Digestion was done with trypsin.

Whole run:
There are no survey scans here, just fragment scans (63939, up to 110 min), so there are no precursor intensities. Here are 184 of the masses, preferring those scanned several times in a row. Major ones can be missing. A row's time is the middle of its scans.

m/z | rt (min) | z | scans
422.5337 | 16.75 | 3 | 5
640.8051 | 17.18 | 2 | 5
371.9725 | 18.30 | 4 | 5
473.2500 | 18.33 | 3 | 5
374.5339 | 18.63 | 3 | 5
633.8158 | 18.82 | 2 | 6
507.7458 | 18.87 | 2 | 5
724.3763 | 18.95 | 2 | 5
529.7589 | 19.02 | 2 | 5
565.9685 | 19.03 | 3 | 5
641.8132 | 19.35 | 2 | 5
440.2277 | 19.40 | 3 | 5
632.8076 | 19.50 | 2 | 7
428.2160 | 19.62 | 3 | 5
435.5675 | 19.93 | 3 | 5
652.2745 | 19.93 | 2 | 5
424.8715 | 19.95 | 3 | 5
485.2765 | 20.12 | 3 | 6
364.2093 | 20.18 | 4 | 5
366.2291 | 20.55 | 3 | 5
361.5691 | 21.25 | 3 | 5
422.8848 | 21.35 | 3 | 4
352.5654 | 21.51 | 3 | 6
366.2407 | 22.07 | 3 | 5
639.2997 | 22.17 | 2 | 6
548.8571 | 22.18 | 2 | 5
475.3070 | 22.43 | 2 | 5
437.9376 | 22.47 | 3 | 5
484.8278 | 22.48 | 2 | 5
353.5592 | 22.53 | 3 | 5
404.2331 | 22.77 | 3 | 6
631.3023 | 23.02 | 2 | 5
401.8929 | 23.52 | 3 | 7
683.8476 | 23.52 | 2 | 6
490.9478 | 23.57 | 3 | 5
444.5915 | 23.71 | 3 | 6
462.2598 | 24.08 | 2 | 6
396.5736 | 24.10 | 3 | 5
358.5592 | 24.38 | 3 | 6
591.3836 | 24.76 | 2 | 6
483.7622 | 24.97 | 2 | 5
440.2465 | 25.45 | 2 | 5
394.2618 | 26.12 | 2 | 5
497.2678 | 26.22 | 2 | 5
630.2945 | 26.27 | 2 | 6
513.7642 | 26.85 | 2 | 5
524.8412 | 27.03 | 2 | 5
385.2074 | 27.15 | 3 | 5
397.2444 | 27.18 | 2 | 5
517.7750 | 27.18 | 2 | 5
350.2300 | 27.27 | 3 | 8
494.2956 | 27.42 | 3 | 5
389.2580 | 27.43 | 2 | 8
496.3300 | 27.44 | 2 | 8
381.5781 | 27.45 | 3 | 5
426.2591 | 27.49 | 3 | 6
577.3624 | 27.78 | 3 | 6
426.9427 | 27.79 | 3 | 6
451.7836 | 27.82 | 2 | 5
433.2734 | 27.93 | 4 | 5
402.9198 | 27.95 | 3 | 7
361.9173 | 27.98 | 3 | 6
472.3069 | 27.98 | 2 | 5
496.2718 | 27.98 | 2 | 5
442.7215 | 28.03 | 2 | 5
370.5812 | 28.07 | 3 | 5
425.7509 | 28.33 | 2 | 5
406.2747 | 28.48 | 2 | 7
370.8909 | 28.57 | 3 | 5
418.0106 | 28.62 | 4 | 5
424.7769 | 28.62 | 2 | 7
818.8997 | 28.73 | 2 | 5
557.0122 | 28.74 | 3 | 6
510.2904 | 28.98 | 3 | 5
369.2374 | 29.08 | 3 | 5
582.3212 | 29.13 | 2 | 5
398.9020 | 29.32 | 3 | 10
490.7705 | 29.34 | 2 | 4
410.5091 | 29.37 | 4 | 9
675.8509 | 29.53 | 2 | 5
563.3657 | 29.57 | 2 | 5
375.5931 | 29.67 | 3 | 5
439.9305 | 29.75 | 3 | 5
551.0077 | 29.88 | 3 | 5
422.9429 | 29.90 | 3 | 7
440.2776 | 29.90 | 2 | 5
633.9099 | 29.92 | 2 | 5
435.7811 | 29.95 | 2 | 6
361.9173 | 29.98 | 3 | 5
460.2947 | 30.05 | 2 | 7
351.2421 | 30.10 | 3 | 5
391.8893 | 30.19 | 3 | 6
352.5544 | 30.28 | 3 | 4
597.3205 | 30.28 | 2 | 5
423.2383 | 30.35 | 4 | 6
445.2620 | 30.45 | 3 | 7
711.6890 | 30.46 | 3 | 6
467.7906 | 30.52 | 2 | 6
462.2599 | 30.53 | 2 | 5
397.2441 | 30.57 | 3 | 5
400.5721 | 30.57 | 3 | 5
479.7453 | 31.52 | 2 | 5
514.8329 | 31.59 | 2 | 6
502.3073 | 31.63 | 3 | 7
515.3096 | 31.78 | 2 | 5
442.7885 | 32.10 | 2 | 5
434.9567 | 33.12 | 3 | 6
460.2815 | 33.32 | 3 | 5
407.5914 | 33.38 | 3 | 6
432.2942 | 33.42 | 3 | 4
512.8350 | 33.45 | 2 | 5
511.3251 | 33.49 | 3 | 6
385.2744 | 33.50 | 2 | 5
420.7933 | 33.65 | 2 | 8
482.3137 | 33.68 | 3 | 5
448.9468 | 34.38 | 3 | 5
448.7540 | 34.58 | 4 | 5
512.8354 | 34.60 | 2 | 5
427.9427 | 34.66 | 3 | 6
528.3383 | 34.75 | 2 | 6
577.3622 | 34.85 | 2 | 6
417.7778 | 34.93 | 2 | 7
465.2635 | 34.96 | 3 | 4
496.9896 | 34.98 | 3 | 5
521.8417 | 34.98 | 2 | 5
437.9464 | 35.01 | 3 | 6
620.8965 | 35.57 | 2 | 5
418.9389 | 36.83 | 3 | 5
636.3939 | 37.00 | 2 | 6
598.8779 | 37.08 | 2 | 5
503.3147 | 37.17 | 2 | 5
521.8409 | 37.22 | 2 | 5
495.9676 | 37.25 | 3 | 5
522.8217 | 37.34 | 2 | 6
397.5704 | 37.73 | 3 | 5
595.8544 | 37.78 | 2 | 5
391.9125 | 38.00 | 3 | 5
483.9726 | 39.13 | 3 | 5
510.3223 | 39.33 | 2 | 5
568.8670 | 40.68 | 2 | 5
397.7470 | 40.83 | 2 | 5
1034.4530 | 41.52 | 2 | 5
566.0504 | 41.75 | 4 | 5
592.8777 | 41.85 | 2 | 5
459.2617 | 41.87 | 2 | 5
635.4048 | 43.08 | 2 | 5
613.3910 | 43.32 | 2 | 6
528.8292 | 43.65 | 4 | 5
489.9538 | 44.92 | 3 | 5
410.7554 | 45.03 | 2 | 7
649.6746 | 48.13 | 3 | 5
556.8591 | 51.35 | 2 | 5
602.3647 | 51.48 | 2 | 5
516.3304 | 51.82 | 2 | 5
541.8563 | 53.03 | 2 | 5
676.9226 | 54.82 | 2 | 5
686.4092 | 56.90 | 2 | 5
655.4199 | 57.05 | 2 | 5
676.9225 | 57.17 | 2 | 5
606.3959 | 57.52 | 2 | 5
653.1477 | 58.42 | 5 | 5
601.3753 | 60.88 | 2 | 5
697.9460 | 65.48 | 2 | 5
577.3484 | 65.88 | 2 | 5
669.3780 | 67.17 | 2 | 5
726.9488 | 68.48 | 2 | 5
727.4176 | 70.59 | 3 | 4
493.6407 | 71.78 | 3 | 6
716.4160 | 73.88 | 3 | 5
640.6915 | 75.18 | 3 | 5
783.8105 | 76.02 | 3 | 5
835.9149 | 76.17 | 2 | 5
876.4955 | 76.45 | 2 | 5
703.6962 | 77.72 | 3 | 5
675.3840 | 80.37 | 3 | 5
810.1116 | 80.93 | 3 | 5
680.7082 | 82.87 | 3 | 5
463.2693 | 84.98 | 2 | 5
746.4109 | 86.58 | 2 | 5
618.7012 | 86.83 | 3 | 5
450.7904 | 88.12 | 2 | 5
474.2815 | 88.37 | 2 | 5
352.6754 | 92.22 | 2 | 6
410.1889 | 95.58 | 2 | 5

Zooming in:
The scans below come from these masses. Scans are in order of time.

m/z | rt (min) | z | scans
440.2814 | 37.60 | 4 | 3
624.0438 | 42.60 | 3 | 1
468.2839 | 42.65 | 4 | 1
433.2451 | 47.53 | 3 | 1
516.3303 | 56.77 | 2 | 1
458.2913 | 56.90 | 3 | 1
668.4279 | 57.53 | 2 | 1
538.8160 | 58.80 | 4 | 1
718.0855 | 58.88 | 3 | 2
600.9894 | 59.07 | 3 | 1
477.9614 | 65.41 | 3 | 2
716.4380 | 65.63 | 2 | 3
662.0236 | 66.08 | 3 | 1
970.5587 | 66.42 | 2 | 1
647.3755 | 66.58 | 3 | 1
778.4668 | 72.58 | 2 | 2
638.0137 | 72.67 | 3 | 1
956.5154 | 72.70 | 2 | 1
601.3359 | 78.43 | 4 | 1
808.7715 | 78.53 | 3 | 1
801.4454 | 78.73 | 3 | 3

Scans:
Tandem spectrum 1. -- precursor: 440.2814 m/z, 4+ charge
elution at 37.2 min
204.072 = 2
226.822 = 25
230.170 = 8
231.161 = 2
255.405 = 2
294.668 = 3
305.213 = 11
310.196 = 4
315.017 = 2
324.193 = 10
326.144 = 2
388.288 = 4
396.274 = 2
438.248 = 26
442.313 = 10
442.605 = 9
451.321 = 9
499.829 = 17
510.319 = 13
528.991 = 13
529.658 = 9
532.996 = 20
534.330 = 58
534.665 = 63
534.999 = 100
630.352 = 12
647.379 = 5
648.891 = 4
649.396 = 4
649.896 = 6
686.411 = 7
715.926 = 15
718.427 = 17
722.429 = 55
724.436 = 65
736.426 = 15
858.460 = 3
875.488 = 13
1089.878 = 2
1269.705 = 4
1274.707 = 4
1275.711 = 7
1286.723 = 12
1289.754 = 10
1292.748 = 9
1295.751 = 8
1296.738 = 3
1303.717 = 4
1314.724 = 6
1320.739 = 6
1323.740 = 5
What each peak is: 451.32 y(1), 442.31 y(2)^2, 499.83 y(3)^2, 649.40 y(6)^2, 231.16 b(1)^2, 647.38 b(3), 324.19 b(3)^2, 875.49 b(5), 438.25 b(5)^2, 630.35 b(3)-NH3, 858.46 b(5)-NH3, 305.21 cleaved tag, 649.90 y(6)^2 isotope
Peptide call: [TMTpro]-RGEIDK[TMTpro]K[TMTpro] 99%

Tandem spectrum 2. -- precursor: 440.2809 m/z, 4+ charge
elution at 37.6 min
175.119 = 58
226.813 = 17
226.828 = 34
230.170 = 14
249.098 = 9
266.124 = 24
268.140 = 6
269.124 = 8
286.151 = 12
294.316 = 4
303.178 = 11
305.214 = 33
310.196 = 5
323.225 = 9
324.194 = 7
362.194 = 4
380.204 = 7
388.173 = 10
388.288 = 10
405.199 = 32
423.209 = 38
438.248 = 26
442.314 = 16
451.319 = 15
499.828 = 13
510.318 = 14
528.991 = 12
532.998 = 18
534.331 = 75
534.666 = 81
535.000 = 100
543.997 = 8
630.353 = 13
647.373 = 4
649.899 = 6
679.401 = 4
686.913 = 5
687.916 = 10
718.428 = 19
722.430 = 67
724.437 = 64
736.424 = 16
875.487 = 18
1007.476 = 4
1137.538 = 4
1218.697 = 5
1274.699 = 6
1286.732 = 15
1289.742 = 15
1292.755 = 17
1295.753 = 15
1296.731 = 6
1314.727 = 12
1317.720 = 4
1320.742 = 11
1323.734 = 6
Same precursor as scan 1 and at about the same time. The peaks in common include scan 1's b(3), b(3)^2, b(5), b(5)^2, y(1), y(2)^2 and y(3)^2.
What each peak is: 451.32 y(1), 442.31 y(2)^2, 499.83 y(3)^2, 647.37 b(3), 324.19 b(3)^2, 875.49 b(5), 438.25 b(5)^2, 630.35 b(3)-NH3, 305.21 cleaved tag
Peptide call: [TMTpro]-RGEIDK[TMTpro]K[TMTpro] 90%

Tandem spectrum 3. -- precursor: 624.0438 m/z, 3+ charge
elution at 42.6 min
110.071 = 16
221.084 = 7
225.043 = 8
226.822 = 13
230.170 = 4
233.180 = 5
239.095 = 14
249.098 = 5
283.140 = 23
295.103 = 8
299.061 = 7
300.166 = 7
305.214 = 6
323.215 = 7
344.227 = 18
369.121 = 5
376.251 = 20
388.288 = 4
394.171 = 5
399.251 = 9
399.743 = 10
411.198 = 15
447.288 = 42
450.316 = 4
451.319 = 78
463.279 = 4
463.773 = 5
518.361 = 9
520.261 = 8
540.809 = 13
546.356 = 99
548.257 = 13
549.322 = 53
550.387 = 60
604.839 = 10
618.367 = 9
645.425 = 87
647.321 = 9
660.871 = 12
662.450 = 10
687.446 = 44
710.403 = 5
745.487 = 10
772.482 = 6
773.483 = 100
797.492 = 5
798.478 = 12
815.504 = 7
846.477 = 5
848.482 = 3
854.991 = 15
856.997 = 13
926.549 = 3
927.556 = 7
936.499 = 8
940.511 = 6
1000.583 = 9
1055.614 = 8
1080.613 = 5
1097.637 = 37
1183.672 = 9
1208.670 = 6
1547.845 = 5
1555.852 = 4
What each peak is: 451.32 y(1), 550.39 y(2), 687.45 y(3), 344.23 y(3)^2, 815.50 y(4), 1000.58 y(6), 1097.64 y(7), 549.32 y(7)^2, 376.25 b(1), 447.29 b(2), 546.36 b(3), 645.43 b(4), 773.48 b(5), 927.56 b(7), 1055.61 b(8), 1183.67 b(9), 660.87 b(10)^2, 710.40 b(11)^2, 797.49 y(4)-H2O, 798.48 y(4)-NH3, 399.74 y(4)-NH3^2, 463.77 y(5)-NH3^2, 1080.61 y(7)-NH3, 540.81 y(7)-NH3^2, 1208.67 y(8)-NH3, 604.84 y(8)-NH3^2, 518.36 a(3), 745.49 a(5), 618.37 p-NH3^3, 283.14 QPG internal, 411.20 QPGQ internal, 548.26 PGQQH internal, 647.32 PGQQHV internal, 110.07 imm H, 305.21 cleaved tag
Peptide call: [TMTpro]-AAVVQPGQQHVK[TMTpro] 99%

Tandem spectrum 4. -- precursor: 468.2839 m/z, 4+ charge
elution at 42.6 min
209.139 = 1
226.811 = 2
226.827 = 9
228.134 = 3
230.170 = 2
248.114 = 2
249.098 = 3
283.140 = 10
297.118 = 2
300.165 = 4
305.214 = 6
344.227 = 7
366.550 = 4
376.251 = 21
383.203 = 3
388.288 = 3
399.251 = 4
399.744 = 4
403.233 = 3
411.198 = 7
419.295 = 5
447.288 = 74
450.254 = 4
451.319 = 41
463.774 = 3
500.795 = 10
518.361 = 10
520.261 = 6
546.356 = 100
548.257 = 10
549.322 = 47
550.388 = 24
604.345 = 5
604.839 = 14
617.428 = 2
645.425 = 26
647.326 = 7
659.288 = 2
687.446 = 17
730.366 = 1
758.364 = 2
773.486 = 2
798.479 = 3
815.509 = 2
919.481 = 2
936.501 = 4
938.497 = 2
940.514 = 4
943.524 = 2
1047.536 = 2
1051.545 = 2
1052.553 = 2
Same neutral mass as scan 3, at another charge and at about the same time. Recurring here: scan 3's b(4), b(5), y(1), y(2), y(3), y(3)^2, y(4) and y(7)^2.
What each peak is: 451.32 y(1), 550.39 y(2), 687.45 y(3), 344.23 y(3)^2, 815.51 y(4), 500.80 y(6)^2, 549.32 y(7)^2, 366.55 y(7)^3, 376.25 b(1), 447.29 b(2), 546.36 b(3), 645.43 b(4), 773.49 b(5), 798.48 y(4)-NH3, 399.74 y(4)-NH3^2, 604.84 y(8)-NH3^2, 419.30 a(2), 518.36 a(3), 617.43 a(4), 228.13 VQ internal, 283.14 QPG internal, 411.20 QPGQ internal, 548.26 PGQQH internal, 647.33 PGQQHV internal, 305.21 cleaved tag
Peptide call: [TMTpro]-AAVVQPGQQHVK[TMTpro] 99%

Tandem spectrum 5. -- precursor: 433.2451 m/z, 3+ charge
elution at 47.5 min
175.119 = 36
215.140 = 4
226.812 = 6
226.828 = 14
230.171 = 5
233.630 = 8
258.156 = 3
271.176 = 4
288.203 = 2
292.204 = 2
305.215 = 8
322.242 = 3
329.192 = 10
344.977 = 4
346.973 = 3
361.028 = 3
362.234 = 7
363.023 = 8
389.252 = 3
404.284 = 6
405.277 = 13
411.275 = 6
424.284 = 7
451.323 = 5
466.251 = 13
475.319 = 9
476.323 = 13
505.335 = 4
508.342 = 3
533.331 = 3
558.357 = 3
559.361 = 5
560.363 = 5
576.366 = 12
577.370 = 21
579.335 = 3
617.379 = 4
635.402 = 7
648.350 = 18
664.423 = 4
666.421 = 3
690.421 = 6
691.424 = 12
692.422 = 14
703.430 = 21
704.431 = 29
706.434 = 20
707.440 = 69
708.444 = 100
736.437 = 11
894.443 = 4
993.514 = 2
What each peak is: none
Peptide call: unknown

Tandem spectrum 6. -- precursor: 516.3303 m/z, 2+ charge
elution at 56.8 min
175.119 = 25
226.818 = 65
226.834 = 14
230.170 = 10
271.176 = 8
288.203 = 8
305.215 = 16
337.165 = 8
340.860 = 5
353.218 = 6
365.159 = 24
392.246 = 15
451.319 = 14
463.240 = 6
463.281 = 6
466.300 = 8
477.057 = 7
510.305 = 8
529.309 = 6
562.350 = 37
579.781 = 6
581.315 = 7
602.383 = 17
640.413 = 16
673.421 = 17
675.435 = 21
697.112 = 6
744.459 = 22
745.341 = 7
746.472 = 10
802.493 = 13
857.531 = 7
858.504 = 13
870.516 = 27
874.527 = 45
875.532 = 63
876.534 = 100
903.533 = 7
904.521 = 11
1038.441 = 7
What each peak is: 175.12 y(1), 288.20 y(2), 640.41 y(6), 392.25 b(1), 602.38 b(3), 673.42 b(4), 744.46 b(5), 271.18 y(2)-NH3, 305.22 cleaved tag
Peptide call: [TMTpro]-SPLAAIR 65% or [TMTpro]-SPLAALR 10%
The sequence fits with Ile and with Leu.

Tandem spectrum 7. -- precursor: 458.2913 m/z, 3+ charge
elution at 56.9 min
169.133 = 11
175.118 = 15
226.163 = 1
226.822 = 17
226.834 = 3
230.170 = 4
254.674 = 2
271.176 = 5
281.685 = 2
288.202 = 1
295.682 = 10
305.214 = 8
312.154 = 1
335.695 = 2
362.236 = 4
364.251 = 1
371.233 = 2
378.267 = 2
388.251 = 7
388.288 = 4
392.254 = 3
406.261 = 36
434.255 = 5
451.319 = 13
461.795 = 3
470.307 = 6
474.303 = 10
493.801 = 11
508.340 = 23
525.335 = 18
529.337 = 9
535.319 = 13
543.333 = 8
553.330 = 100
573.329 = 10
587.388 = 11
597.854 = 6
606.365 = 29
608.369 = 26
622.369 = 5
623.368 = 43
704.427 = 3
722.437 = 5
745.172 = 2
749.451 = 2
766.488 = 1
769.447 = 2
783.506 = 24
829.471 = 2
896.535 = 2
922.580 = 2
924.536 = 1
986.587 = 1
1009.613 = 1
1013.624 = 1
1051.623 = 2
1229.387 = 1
What each peak is: 175.12 y(1), 288.20 y(2), 474.30 y(4), 587.39 y(5), 783.51 y(7), 392.25 y(7)^2, 470.31 y(8)^2, 434.26 b(1), 295.68 b(2)^2, 986.59 b(6), 493.80 b(6)^2, 543.33 b(7)^2, 271.18 y(2)-NH3, 922.58 y(8)-NH3, 461.80 y(8)-NH3^2, 573.33 b(2)-NH3, 335.70 b(3)-NH3^2, 769.45 b(4)-NH3, 406.26 a(1), 305.21 cleaved tag
Peptide call: [TMTpro]-ERPVLSVLR 99%

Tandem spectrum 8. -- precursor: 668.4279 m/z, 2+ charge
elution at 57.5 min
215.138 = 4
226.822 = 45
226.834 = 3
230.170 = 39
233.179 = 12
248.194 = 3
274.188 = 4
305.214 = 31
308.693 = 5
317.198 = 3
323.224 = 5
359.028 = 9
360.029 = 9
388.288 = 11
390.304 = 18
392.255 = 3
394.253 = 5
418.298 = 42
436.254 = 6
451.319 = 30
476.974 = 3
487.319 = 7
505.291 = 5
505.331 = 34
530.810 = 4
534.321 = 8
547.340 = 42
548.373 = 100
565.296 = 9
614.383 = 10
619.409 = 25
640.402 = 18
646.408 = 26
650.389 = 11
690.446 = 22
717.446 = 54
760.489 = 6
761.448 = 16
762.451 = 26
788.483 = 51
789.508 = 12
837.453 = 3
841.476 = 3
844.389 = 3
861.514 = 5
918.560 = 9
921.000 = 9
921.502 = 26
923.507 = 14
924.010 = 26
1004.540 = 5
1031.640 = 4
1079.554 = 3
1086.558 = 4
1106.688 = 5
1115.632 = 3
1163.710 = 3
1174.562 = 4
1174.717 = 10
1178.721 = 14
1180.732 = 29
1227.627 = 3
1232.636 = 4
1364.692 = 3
What each peak is: 451.32 y(1), 548.37 y(2), 619.41 y(3), 690.45 y(4), 789.51 y(5), 918.56 y(6), 418.30 b(1), 547.34 b(2), 646.41 b(3), 717.45 b(4), 788.48 b(5), 390.30 a(1), 760.49 a(5), 305.21 cleaved tag
Peptide call: [TMTpro]-IEVAAPK[TMTpro] 99%

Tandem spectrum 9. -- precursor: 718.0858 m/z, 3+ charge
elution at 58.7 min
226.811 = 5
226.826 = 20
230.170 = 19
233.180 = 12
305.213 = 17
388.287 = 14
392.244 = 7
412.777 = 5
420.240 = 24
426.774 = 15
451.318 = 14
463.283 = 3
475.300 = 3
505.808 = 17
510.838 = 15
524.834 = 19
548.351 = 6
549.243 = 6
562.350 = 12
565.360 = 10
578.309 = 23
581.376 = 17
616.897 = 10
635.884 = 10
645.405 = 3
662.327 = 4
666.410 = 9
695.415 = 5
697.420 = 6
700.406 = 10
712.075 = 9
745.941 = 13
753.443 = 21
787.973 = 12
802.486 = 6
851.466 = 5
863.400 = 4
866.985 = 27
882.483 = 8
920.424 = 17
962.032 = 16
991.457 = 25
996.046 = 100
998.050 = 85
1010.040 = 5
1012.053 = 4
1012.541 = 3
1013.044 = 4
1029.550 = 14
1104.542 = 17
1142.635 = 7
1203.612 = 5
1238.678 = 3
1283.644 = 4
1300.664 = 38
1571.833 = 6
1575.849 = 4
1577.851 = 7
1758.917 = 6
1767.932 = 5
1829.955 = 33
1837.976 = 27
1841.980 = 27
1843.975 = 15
What each peak is: 451.32 y(1), 565.36 y(2), 666.41 y(3), 753.44 y(4), 882.48 y(5), 1029.55 y(6), 1142.64 y(7), 787.97 y(8)^2, 392.24 b(1), 463.28 b(2), 578.31 b(3), 505.81 b(4)^2, 562.35 b(5)^2, 635.88 b(6)^2, 700.41 b(7)^2, 851.47 b(10)^2, 712.08 p-H2O^3, 305.21 cleaved tag
Peptide call: [TMTpro]-SADK[TMTpro]IFESTNK[TMTpro] 99%
Likely interfering peptide: [TMTpro]-DK[TMTpro]PVLAGNSIMQDR (3+), giving 549.24 y(4), 662.33 y(5), 863.40 y(7), 920.42 y(8), 991.46 y(9), 1104.54 y(10), 1203.61 y(11), 1300.66 y(12)

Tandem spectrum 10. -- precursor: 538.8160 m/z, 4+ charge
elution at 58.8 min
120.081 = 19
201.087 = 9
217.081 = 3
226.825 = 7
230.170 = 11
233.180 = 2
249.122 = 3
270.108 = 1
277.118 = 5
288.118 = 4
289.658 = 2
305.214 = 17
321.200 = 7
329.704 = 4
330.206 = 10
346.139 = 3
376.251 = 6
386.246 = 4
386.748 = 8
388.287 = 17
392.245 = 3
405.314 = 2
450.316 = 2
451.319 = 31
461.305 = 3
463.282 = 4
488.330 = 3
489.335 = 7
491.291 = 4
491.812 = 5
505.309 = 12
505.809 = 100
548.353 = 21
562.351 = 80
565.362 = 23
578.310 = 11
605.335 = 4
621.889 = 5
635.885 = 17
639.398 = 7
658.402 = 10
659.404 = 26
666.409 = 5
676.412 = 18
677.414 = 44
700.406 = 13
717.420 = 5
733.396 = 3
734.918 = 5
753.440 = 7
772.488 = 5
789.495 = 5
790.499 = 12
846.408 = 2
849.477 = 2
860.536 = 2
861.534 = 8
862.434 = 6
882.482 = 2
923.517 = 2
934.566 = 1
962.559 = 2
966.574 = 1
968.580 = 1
Same neutral mass as scan 9, at another charge and at about the same time. Shared peaks include that scan's b(5)^2, b(6)^2, b(7)^2, y(1), y(2), y(3), y(4) and y(5).
What each peak is: 451.32 y(1), 565.36 y(2), 666.41 y(3), 753.44 y(4), 882.48 y(5), 392.25 b(1), 463.28 b(2), 578.31 b(3), 505.81 b(4)^2, 562.35 b(5)^2, 635.89 b(6)^2, 700.41 b(7)^2, 734.92 b(8)-H2O^2, 217.08 ES internal, 249.12 FE-CO internal, 277.12 FE internal, 120.08 imm F, 305.21 cleaved tag
Peptide call: [TMTpro]-SADK[TMTpro]IFESTNK[TMTpro] 99%

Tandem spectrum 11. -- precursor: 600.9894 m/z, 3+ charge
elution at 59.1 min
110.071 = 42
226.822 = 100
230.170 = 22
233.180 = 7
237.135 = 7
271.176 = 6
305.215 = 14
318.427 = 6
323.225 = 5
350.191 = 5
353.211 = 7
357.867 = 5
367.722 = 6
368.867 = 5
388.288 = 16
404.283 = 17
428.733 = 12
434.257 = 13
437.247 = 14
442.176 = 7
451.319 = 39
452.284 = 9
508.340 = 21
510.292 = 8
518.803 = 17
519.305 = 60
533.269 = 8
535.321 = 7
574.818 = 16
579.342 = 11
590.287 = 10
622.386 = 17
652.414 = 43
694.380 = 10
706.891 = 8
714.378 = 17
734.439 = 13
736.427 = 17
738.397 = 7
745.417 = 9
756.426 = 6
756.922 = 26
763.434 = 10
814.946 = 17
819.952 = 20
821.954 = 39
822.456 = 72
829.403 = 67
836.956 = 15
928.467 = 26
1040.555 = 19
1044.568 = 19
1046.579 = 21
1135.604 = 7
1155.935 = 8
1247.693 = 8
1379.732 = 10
What each peak is: 451.32 y(1), 508.34 y(2), 622.39 y(3), 736.43 y(4), 437.25 y(5)^2, 452.28 b(1), 714.38 b(3), 829.40 b(4), 928.47 b(5), 533.27 b(6)^2, 590.29 b(7)^2, 428.73 y(5)-NH3^2, 110.07 imm H, 305.22 cleaved tag
Peptide call: [TMTpro]-FFDDVHNNGK[TMTpro] 99%

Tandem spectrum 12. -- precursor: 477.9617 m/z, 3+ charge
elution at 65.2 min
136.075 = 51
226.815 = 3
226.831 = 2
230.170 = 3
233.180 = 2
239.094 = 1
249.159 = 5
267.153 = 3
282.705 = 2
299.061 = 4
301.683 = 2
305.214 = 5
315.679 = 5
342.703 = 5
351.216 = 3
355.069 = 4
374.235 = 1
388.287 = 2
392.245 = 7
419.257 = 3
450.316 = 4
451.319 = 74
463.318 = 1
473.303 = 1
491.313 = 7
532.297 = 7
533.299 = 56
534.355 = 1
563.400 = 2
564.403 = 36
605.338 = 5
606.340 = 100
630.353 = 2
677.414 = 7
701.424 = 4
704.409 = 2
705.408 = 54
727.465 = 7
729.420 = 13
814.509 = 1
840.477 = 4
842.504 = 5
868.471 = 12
What each peak is: 451.32 y(1), 564.40 y(2), 282.71 y(2)^2, 727.47 y(3), 392.25 b(1), 491.31 b(2), 606.34 b(3), 705.41 b(4), 868.47 b(5), 473.30 b(2)-H2O, 463.32 a(2), 677.41 a(4), 840.48 a(5), 136.08 imm Y, 305.21 cleaved tag
Peptide call: [TMTpro]-SVDVYLK[TMTpro] 98%

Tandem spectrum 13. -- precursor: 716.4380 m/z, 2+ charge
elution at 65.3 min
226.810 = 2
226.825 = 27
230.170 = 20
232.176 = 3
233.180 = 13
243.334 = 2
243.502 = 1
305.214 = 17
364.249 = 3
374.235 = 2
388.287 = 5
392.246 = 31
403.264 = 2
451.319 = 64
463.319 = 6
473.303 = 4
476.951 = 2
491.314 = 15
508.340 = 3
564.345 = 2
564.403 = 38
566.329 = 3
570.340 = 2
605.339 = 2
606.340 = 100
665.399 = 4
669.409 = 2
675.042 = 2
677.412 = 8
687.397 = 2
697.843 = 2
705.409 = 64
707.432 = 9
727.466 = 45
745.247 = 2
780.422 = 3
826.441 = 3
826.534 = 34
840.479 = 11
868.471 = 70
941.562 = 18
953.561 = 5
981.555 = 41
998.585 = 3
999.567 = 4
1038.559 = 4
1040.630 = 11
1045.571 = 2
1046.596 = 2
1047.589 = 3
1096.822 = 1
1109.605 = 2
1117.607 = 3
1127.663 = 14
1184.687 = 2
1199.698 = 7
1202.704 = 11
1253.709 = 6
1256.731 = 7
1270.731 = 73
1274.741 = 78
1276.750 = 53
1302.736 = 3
Same neutral mass as scan 12, at another charge and at about the same time. Recurring here: that scan's b(1), b(2), b(3), b(4), b(5), y(1), y(2) and y(3).
What each peak is: 451.32 y(1), 564.40 y(2), 727.47 y(3), 826.53 y(4), 941.56 y(5), 1040.63 y(6), 392.25 b(1), 491.31 b(2), 606.34 b(3), 705.41 b(4), 868.47 b(5), 981.56 b(6), 473.30 b(2)-H2O, 687.40 b(4)-H2O, 364.25 a(1), 463.32 a(2), 677.41 a(4), 840.48 a(5), 953.56 a(6), 707.43 p-H2O^2, 305.21 cleaved tag
Peptide call: [TMTpro]-SVDVYLK[TMTpro] 99%

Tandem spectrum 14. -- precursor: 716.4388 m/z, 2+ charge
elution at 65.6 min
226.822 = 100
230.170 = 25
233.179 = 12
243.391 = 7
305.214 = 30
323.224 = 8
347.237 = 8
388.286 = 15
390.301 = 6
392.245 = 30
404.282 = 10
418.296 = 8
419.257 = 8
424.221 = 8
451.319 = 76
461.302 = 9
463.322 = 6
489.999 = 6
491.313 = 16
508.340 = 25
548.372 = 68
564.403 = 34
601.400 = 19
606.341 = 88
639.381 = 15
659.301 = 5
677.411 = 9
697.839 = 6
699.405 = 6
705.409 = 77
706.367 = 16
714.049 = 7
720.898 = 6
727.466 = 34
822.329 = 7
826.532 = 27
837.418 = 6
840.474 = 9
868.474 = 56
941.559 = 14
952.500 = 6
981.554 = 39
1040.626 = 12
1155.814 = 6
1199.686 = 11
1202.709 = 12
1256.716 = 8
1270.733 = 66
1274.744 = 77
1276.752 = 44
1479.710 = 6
The same neutral mass as scan 12, in a different charge state and at about the same time. Recurring here: that scan's b(1), b(2), b(3), b(4), b(5), y(1), y(2) and y(3).
What each peak is: 451.32 y(1), 564.40 y(2), 727.47 y(3), 826.53 y(4), 941.56 y(5), 1040.63 y(6), 392.25 b(1), 491.31 b(2), 606.34 b(3), 705.41 b(4), 868.47 b(5), 981.55 b(6), 463.32 a(2), 677.41 a(4), 840.47 a(5), 305.21 cleaved tag
Peptide call: [TMTpro]-SVDVYLK[TMTpro] 99%

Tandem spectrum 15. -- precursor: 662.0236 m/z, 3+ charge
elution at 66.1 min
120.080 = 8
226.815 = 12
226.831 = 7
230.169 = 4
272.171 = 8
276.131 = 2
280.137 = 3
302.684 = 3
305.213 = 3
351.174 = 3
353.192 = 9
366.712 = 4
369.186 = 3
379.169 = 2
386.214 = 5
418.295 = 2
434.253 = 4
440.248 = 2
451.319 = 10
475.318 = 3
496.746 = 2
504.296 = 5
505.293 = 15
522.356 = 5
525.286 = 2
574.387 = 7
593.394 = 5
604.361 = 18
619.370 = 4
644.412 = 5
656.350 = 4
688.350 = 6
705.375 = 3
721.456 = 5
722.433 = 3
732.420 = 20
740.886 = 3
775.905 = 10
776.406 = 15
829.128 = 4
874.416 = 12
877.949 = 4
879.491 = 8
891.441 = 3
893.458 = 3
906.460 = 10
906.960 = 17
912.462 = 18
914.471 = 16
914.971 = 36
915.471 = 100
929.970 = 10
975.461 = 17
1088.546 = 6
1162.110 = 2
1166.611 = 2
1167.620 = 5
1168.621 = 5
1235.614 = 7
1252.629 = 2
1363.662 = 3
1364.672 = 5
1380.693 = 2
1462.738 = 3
What each peak is: 272.17 y(2), 386.21 y(3), 705.38 y(5), 353.19 y(5)^2, 891.44 y(7), 496.75 y(8)^2, 1252.63 y(10), 1380.69 y(11), 775.91 y(13)^2, 434.25 b(1), 505.29 b(2), 604.36 b(3), 732.42 b(4), 879.49 b(5), 369.19 y(3)-NH3, 525.29 y(4)-NH3, 688.35 y(5)-NH3, 874.42 y(7)-NH3, 975.46 y(8)-NH3, 1088.55 y(9)-NH3, 1235.61 y(10)-NH3, 1363.66 y(11)-NH3, 1462.74 y(12)-NH3, 656.35 p-NH3^3, 120.08 imm F, 305.21 cleaved tag, 776.41 y(13)^2 isotope, 1364.67 y(11)-NH3 isotope
Peptide call: [TMTpro]-EAVQFLTGEYRNPR 99%

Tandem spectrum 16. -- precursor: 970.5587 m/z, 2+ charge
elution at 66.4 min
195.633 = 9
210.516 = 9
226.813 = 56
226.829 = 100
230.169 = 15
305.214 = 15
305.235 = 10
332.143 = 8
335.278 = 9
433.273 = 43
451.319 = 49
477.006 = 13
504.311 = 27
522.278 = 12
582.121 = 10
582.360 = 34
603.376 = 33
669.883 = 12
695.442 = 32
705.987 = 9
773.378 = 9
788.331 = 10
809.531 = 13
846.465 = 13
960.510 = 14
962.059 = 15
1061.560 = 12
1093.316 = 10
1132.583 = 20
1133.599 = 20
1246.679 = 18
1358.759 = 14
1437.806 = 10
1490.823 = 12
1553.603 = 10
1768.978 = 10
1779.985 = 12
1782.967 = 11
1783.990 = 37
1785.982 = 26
What each peak is: 451.32 y(1), 582.36 y(2), 695.44 y(3), 433.27 b(1), 504.31 b(2), 603.38 b(3), 846.47 b(5), 960.51 b(6), 1061.56 b(7), 1132.58 b(8), 1358.76 b(10), 1490.82 y(11)-NH3, 962.06 p-NH3^2, 305.21 cleaved tag
Peptide call: [TMTpro]-QAVNENTALLMK[TMTpro] 99%

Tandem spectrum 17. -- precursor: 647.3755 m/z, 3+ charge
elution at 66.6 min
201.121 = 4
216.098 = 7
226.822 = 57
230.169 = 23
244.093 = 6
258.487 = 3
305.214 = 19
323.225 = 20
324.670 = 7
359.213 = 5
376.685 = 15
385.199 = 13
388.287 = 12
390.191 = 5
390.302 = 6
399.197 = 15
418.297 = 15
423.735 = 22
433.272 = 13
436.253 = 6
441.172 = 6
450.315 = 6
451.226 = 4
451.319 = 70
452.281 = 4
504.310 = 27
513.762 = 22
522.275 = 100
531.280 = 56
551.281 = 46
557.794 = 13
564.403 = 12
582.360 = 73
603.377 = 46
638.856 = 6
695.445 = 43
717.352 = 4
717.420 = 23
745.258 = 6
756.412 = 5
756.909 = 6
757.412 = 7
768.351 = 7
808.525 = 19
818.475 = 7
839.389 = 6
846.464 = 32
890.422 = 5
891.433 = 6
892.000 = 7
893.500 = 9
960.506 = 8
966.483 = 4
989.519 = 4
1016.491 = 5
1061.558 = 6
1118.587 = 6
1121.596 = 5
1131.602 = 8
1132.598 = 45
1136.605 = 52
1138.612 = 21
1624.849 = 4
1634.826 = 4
The same neutral mass as scan 16, at another charge and at about the same time. Recurring here: that scan's b(3), b(5), b(6), b(7), b(8), y(1), y(2) and y(3).
What each peak is: 451.32 y(1), 582.36 y(2), 695.45 y(3), 808.53 y(4), 433.27 b(1), 504.31 b(2), 603.38 b(3), 717.42 b(4), 846.46 b(5), 960.51 b(6), 1061.56 b(7), 1132.60 b(8), 305.21 cleaved tag
Peptide call: [TMTpro]-QAVNENTALLMK[TMTpro] 99%

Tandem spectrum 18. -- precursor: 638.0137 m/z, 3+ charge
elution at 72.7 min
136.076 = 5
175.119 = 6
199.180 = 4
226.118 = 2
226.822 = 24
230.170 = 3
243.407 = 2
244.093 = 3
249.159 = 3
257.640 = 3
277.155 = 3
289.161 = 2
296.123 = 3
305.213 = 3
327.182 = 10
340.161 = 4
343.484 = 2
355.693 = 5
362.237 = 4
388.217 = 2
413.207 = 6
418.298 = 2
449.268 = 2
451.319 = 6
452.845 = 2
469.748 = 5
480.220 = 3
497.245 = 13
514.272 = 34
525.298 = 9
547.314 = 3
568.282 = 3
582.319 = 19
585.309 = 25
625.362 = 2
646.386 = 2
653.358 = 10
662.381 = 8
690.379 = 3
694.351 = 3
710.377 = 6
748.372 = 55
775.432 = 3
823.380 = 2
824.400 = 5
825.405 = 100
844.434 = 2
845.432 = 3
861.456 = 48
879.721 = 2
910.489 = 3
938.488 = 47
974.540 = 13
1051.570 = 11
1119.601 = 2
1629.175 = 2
What each peak is: 175.12 y(1), 289.16 y(2), 514.27 y(4), 257.64 y(4)^2, 585.31 y(5), 748.37 y(6), 861.46 y(7), 974.54 y(8), 362.24 b(1), 525.30 b(2), 582.32 b(3), 653.36 b(4), 710.38 b(5), 825.41 b(6), 938.49 b(7), 1051.57 b(8), 497.25 y(4)-NH3, 568.28 y(5)-NH3, 844.43 y(7)-NH3, 625.36 a(4), 910.49 a(7), 226.12 PQ internal, 244.09 AGD internal, 249.16 LY-CO internal, 277.16 LY internal, 340.16 PQN internal, 136.08 imm Y, 305.21 cleaved tag
Peptide call: [TMTpro]-GYGAGDLILYAPQNR 99%

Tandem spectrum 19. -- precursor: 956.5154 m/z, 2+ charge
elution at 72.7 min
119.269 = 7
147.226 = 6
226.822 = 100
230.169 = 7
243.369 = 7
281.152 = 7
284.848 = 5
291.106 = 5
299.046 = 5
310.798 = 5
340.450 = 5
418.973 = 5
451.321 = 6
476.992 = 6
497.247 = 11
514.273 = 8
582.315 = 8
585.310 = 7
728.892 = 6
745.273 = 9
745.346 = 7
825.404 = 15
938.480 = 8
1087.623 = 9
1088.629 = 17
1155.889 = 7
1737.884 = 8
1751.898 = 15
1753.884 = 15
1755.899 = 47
The same neutral mass as scan 18, in a different charge state and at about the same time. Shared peaks include that scan's b(3), b(6), b(7), y(4) and y(5).
What each peak is: 514.27 y(4), 585.31 y(5), 1087.62 y(9), 582.32 b(3), 825.40 b(6), 938.48 b(7), 1737.88 b(14), 497.25 y(4)-NH3
Peptide call: [TMTpro]-GYGAGDLILYAPQNR 90%

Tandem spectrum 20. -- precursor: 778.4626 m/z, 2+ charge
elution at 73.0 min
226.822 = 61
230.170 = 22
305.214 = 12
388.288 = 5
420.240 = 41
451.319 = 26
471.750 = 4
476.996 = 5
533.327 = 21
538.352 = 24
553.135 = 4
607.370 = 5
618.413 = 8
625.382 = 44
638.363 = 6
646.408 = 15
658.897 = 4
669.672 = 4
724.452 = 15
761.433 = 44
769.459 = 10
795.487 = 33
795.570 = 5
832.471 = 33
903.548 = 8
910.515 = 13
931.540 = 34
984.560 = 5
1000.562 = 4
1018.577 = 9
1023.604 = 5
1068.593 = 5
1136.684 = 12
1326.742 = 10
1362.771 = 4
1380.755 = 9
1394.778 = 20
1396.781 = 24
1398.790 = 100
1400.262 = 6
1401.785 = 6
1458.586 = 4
What each peak is: 451.32 y(1), 538.35 y(2), 625.38 y(3), 724.45 y(4), 795.49 y(5), 910.52 y(6), 1023.60 y(7), 1136.68 y(8), 420.24 b(1), 533.33 b(2), 646.41 b(3), 761.43 b(4), 832.47 b(5), 931.54 b(6), 1018.58 b(7), 607.37 y(3)-H2O, 1000.56 b(7)-H2O, 618.41 a(3), 903.55 a(6), 769.46 p-H2O^2, 305.21 cleaved tag
Peptide call: [TMTpro]-DLLDAVSSK[TMTpro] 99%

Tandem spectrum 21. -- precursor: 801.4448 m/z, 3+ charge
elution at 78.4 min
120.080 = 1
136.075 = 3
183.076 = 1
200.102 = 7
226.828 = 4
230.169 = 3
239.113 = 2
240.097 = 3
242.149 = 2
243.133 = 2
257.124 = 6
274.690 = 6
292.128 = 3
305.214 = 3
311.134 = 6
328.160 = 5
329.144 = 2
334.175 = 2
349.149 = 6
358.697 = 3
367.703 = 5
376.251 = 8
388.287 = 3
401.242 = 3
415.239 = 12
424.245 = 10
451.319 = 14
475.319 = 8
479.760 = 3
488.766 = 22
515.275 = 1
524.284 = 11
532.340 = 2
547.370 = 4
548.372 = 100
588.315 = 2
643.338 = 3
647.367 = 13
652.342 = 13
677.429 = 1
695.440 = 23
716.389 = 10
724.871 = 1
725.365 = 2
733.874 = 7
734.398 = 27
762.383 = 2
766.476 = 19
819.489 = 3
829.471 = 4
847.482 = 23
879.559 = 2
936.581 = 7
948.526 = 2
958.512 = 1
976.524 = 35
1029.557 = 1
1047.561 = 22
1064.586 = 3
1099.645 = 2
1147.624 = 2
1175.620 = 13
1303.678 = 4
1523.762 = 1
What each peak is: 451.32 y(1), 548.37 y(2), 274.69 y(2)^2, 695.44 y(3), 766.48 y(4), 879.56 y(5), 936.58 y(6), 1099.65 y(7), 643.34 y(15)^3, 376.25 b(1), 475.32 b(2), 532.34 b(3), 647.37 b(4), 734.40 b(5), 847.48 b(6), 976.52 b(7), 1047.56 b(8), 1175.62 b(9), 1303.68 b(10), 1523.76 b(12), 677.43 y(3)-H2O, 716.39 b(5)-H2O, 829.47 b(6)-H2O, 958.51 b(7)-H2O, 1029.56 b(8)-H2O, 819.49 a(6), 948.53 a(7), 1147.62 a(9), 200.10 AQ internal, 242.15 GIA internal, 243.13 LE internal, 257.12 QQ internal, 292.13 QY internal, 311.13 EAQ-H2O internal, 328.16 AQQ internal, 329.14 EAQ internal, 334.18 YGI internal, 349.15 QYG internal, 120.08 imm F, 136.08 imm Y, 305.21 cleaved tag
Peptide call: [TMTpro]-AVGDSLEAQQYGIAFPK[TMTpro] 99%

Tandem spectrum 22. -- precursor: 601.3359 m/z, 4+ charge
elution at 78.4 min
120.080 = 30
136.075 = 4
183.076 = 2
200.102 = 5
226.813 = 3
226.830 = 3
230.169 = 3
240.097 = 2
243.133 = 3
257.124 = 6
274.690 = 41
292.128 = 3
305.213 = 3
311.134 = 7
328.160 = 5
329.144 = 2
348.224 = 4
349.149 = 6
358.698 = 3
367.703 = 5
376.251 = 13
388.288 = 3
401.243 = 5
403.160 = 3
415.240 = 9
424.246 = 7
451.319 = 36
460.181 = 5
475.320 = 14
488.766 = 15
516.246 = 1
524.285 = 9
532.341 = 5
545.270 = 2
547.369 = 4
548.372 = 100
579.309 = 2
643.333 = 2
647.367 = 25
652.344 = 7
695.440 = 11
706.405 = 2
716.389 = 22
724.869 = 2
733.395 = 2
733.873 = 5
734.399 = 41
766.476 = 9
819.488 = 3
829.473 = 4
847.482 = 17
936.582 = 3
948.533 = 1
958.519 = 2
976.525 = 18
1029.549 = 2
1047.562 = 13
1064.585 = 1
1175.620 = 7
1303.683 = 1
Same neutral mass as scan 21, at another charge and at about the same time. The peaks in common include that scan's b(9), b(10), y(1), y(2), y(2)^2, y(3), y(4) and y(6).
What each peak is: 451.32 y(1), 548.37 y(2), 274.69 y(2)^2, 695.44 y(3), 348.22 y(3)^2, 766.48 y(4), 936.58 y(6), 376.25 b(1), 475.32 b(2), 532.34 b(3), 647.37 b(4), 734.40 b(5), 847.48 b(6), 976.53 b(7), 1047.56 b(8), 1175.62 b(9), 1303.68 b(10), 716.39 b(5)-H2O, 829.47 b(6)-H2O, 958.52 b(7)-H2O, 1029.55 b(8)-H2O, 706.41 a(5), 819.49 a(6), 948.53 a(7), 200.10 AQ internal, 243.13 LE internal, 257.12 QQ internal, 292.13 QY internal, 311.13 EAQ-H2O internal, 328.16 AQQ internal, 329.14 EAQ internal, 349.15 QYG internal, 120.08 imm F, 136.08 imm Y, 305.21 cleaved tag
Peptide call: [TMTpro]-AVGDSLEAQQYGIAFPK[TMTpro] 99%

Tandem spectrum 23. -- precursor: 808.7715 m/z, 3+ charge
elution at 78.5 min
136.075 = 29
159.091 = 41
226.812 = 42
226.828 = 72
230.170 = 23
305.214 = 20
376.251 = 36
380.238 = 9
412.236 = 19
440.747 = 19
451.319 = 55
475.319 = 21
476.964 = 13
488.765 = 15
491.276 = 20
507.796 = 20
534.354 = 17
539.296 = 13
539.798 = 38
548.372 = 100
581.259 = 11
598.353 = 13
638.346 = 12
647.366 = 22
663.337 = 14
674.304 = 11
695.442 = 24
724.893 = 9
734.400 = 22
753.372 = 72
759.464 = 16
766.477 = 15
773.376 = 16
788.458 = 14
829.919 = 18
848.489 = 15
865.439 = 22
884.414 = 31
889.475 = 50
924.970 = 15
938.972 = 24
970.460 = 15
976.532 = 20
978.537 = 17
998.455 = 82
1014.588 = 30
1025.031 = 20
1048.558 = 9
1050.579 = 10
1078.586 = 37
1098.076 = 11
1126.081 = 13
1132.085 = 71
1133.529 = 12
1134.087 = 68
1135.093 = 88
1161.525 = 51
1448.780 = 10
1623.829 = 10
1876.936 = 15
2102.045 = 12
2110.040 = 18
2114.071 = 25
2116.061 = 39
What each peak is: none
Peptide call: unknown

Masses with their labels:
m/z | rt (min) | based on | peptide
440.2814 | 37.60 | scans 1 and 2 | [TMTpro]-RGEIDK[TMTpro]K[TMTpro]
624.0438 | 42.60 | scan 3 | [TMTpro]-AAVVQPGQQHVK[TMTpro]
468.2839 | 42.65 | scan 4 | [TMTpro]-AAVVQPGQQHVK[TMTpro]
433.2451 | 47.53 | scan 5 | unlabelled
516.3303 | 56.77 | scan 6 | [TMTpro]-SPLAAIR (uncertain)
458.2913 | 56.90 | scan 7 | [TMTpro]-ERPVLSVLR
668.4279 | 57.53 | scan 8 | [TMTpro]-IEVAAPK[TMTpro]
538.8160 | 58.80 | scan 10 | [TMTpro]-SADK[TMTpro]IFESTNK[TMTpro]
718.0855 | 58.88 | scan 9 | [TMTpro]-SADK[TMTpro]IFESTNK[TMTpro]
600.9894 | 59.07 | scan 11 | [TMTpro]-FFDDVHNNGK[TMTpro]
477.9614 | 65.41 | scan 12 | [TMTpro]-SVDVYLK[TMTpro]
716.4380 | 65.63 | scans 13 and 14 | [TMTpro]-SVDVYLK[TMTpro]
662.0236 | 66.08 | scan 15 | [TMTpro]-EAVQFLTGEYRNPR
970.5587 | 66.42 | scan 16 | [TMTpro]-QAVNENTALLMK[TMTpro]
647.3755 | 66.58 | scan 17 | [TMTpro]-QAVNENTALLMK[TMTpro]
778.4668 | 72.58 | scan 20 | [TMTpro]-DLLDAVSSK[TMTpro]
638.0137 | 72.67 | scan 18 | [TMTpro]-GYGAGDLILYAPQNR
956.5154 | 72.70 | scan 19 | [TMTpro]-GYGAGDLILYAPQNR
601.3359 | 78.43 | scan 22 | [TMTpro]-AVGDSLEAQQYGIAFPK[TMTpro]
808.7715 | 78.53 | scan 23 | unlabelled
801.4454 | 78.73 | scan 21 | [TMTpro]-AVGDSLEAQQYGIAFPK[TMTpro]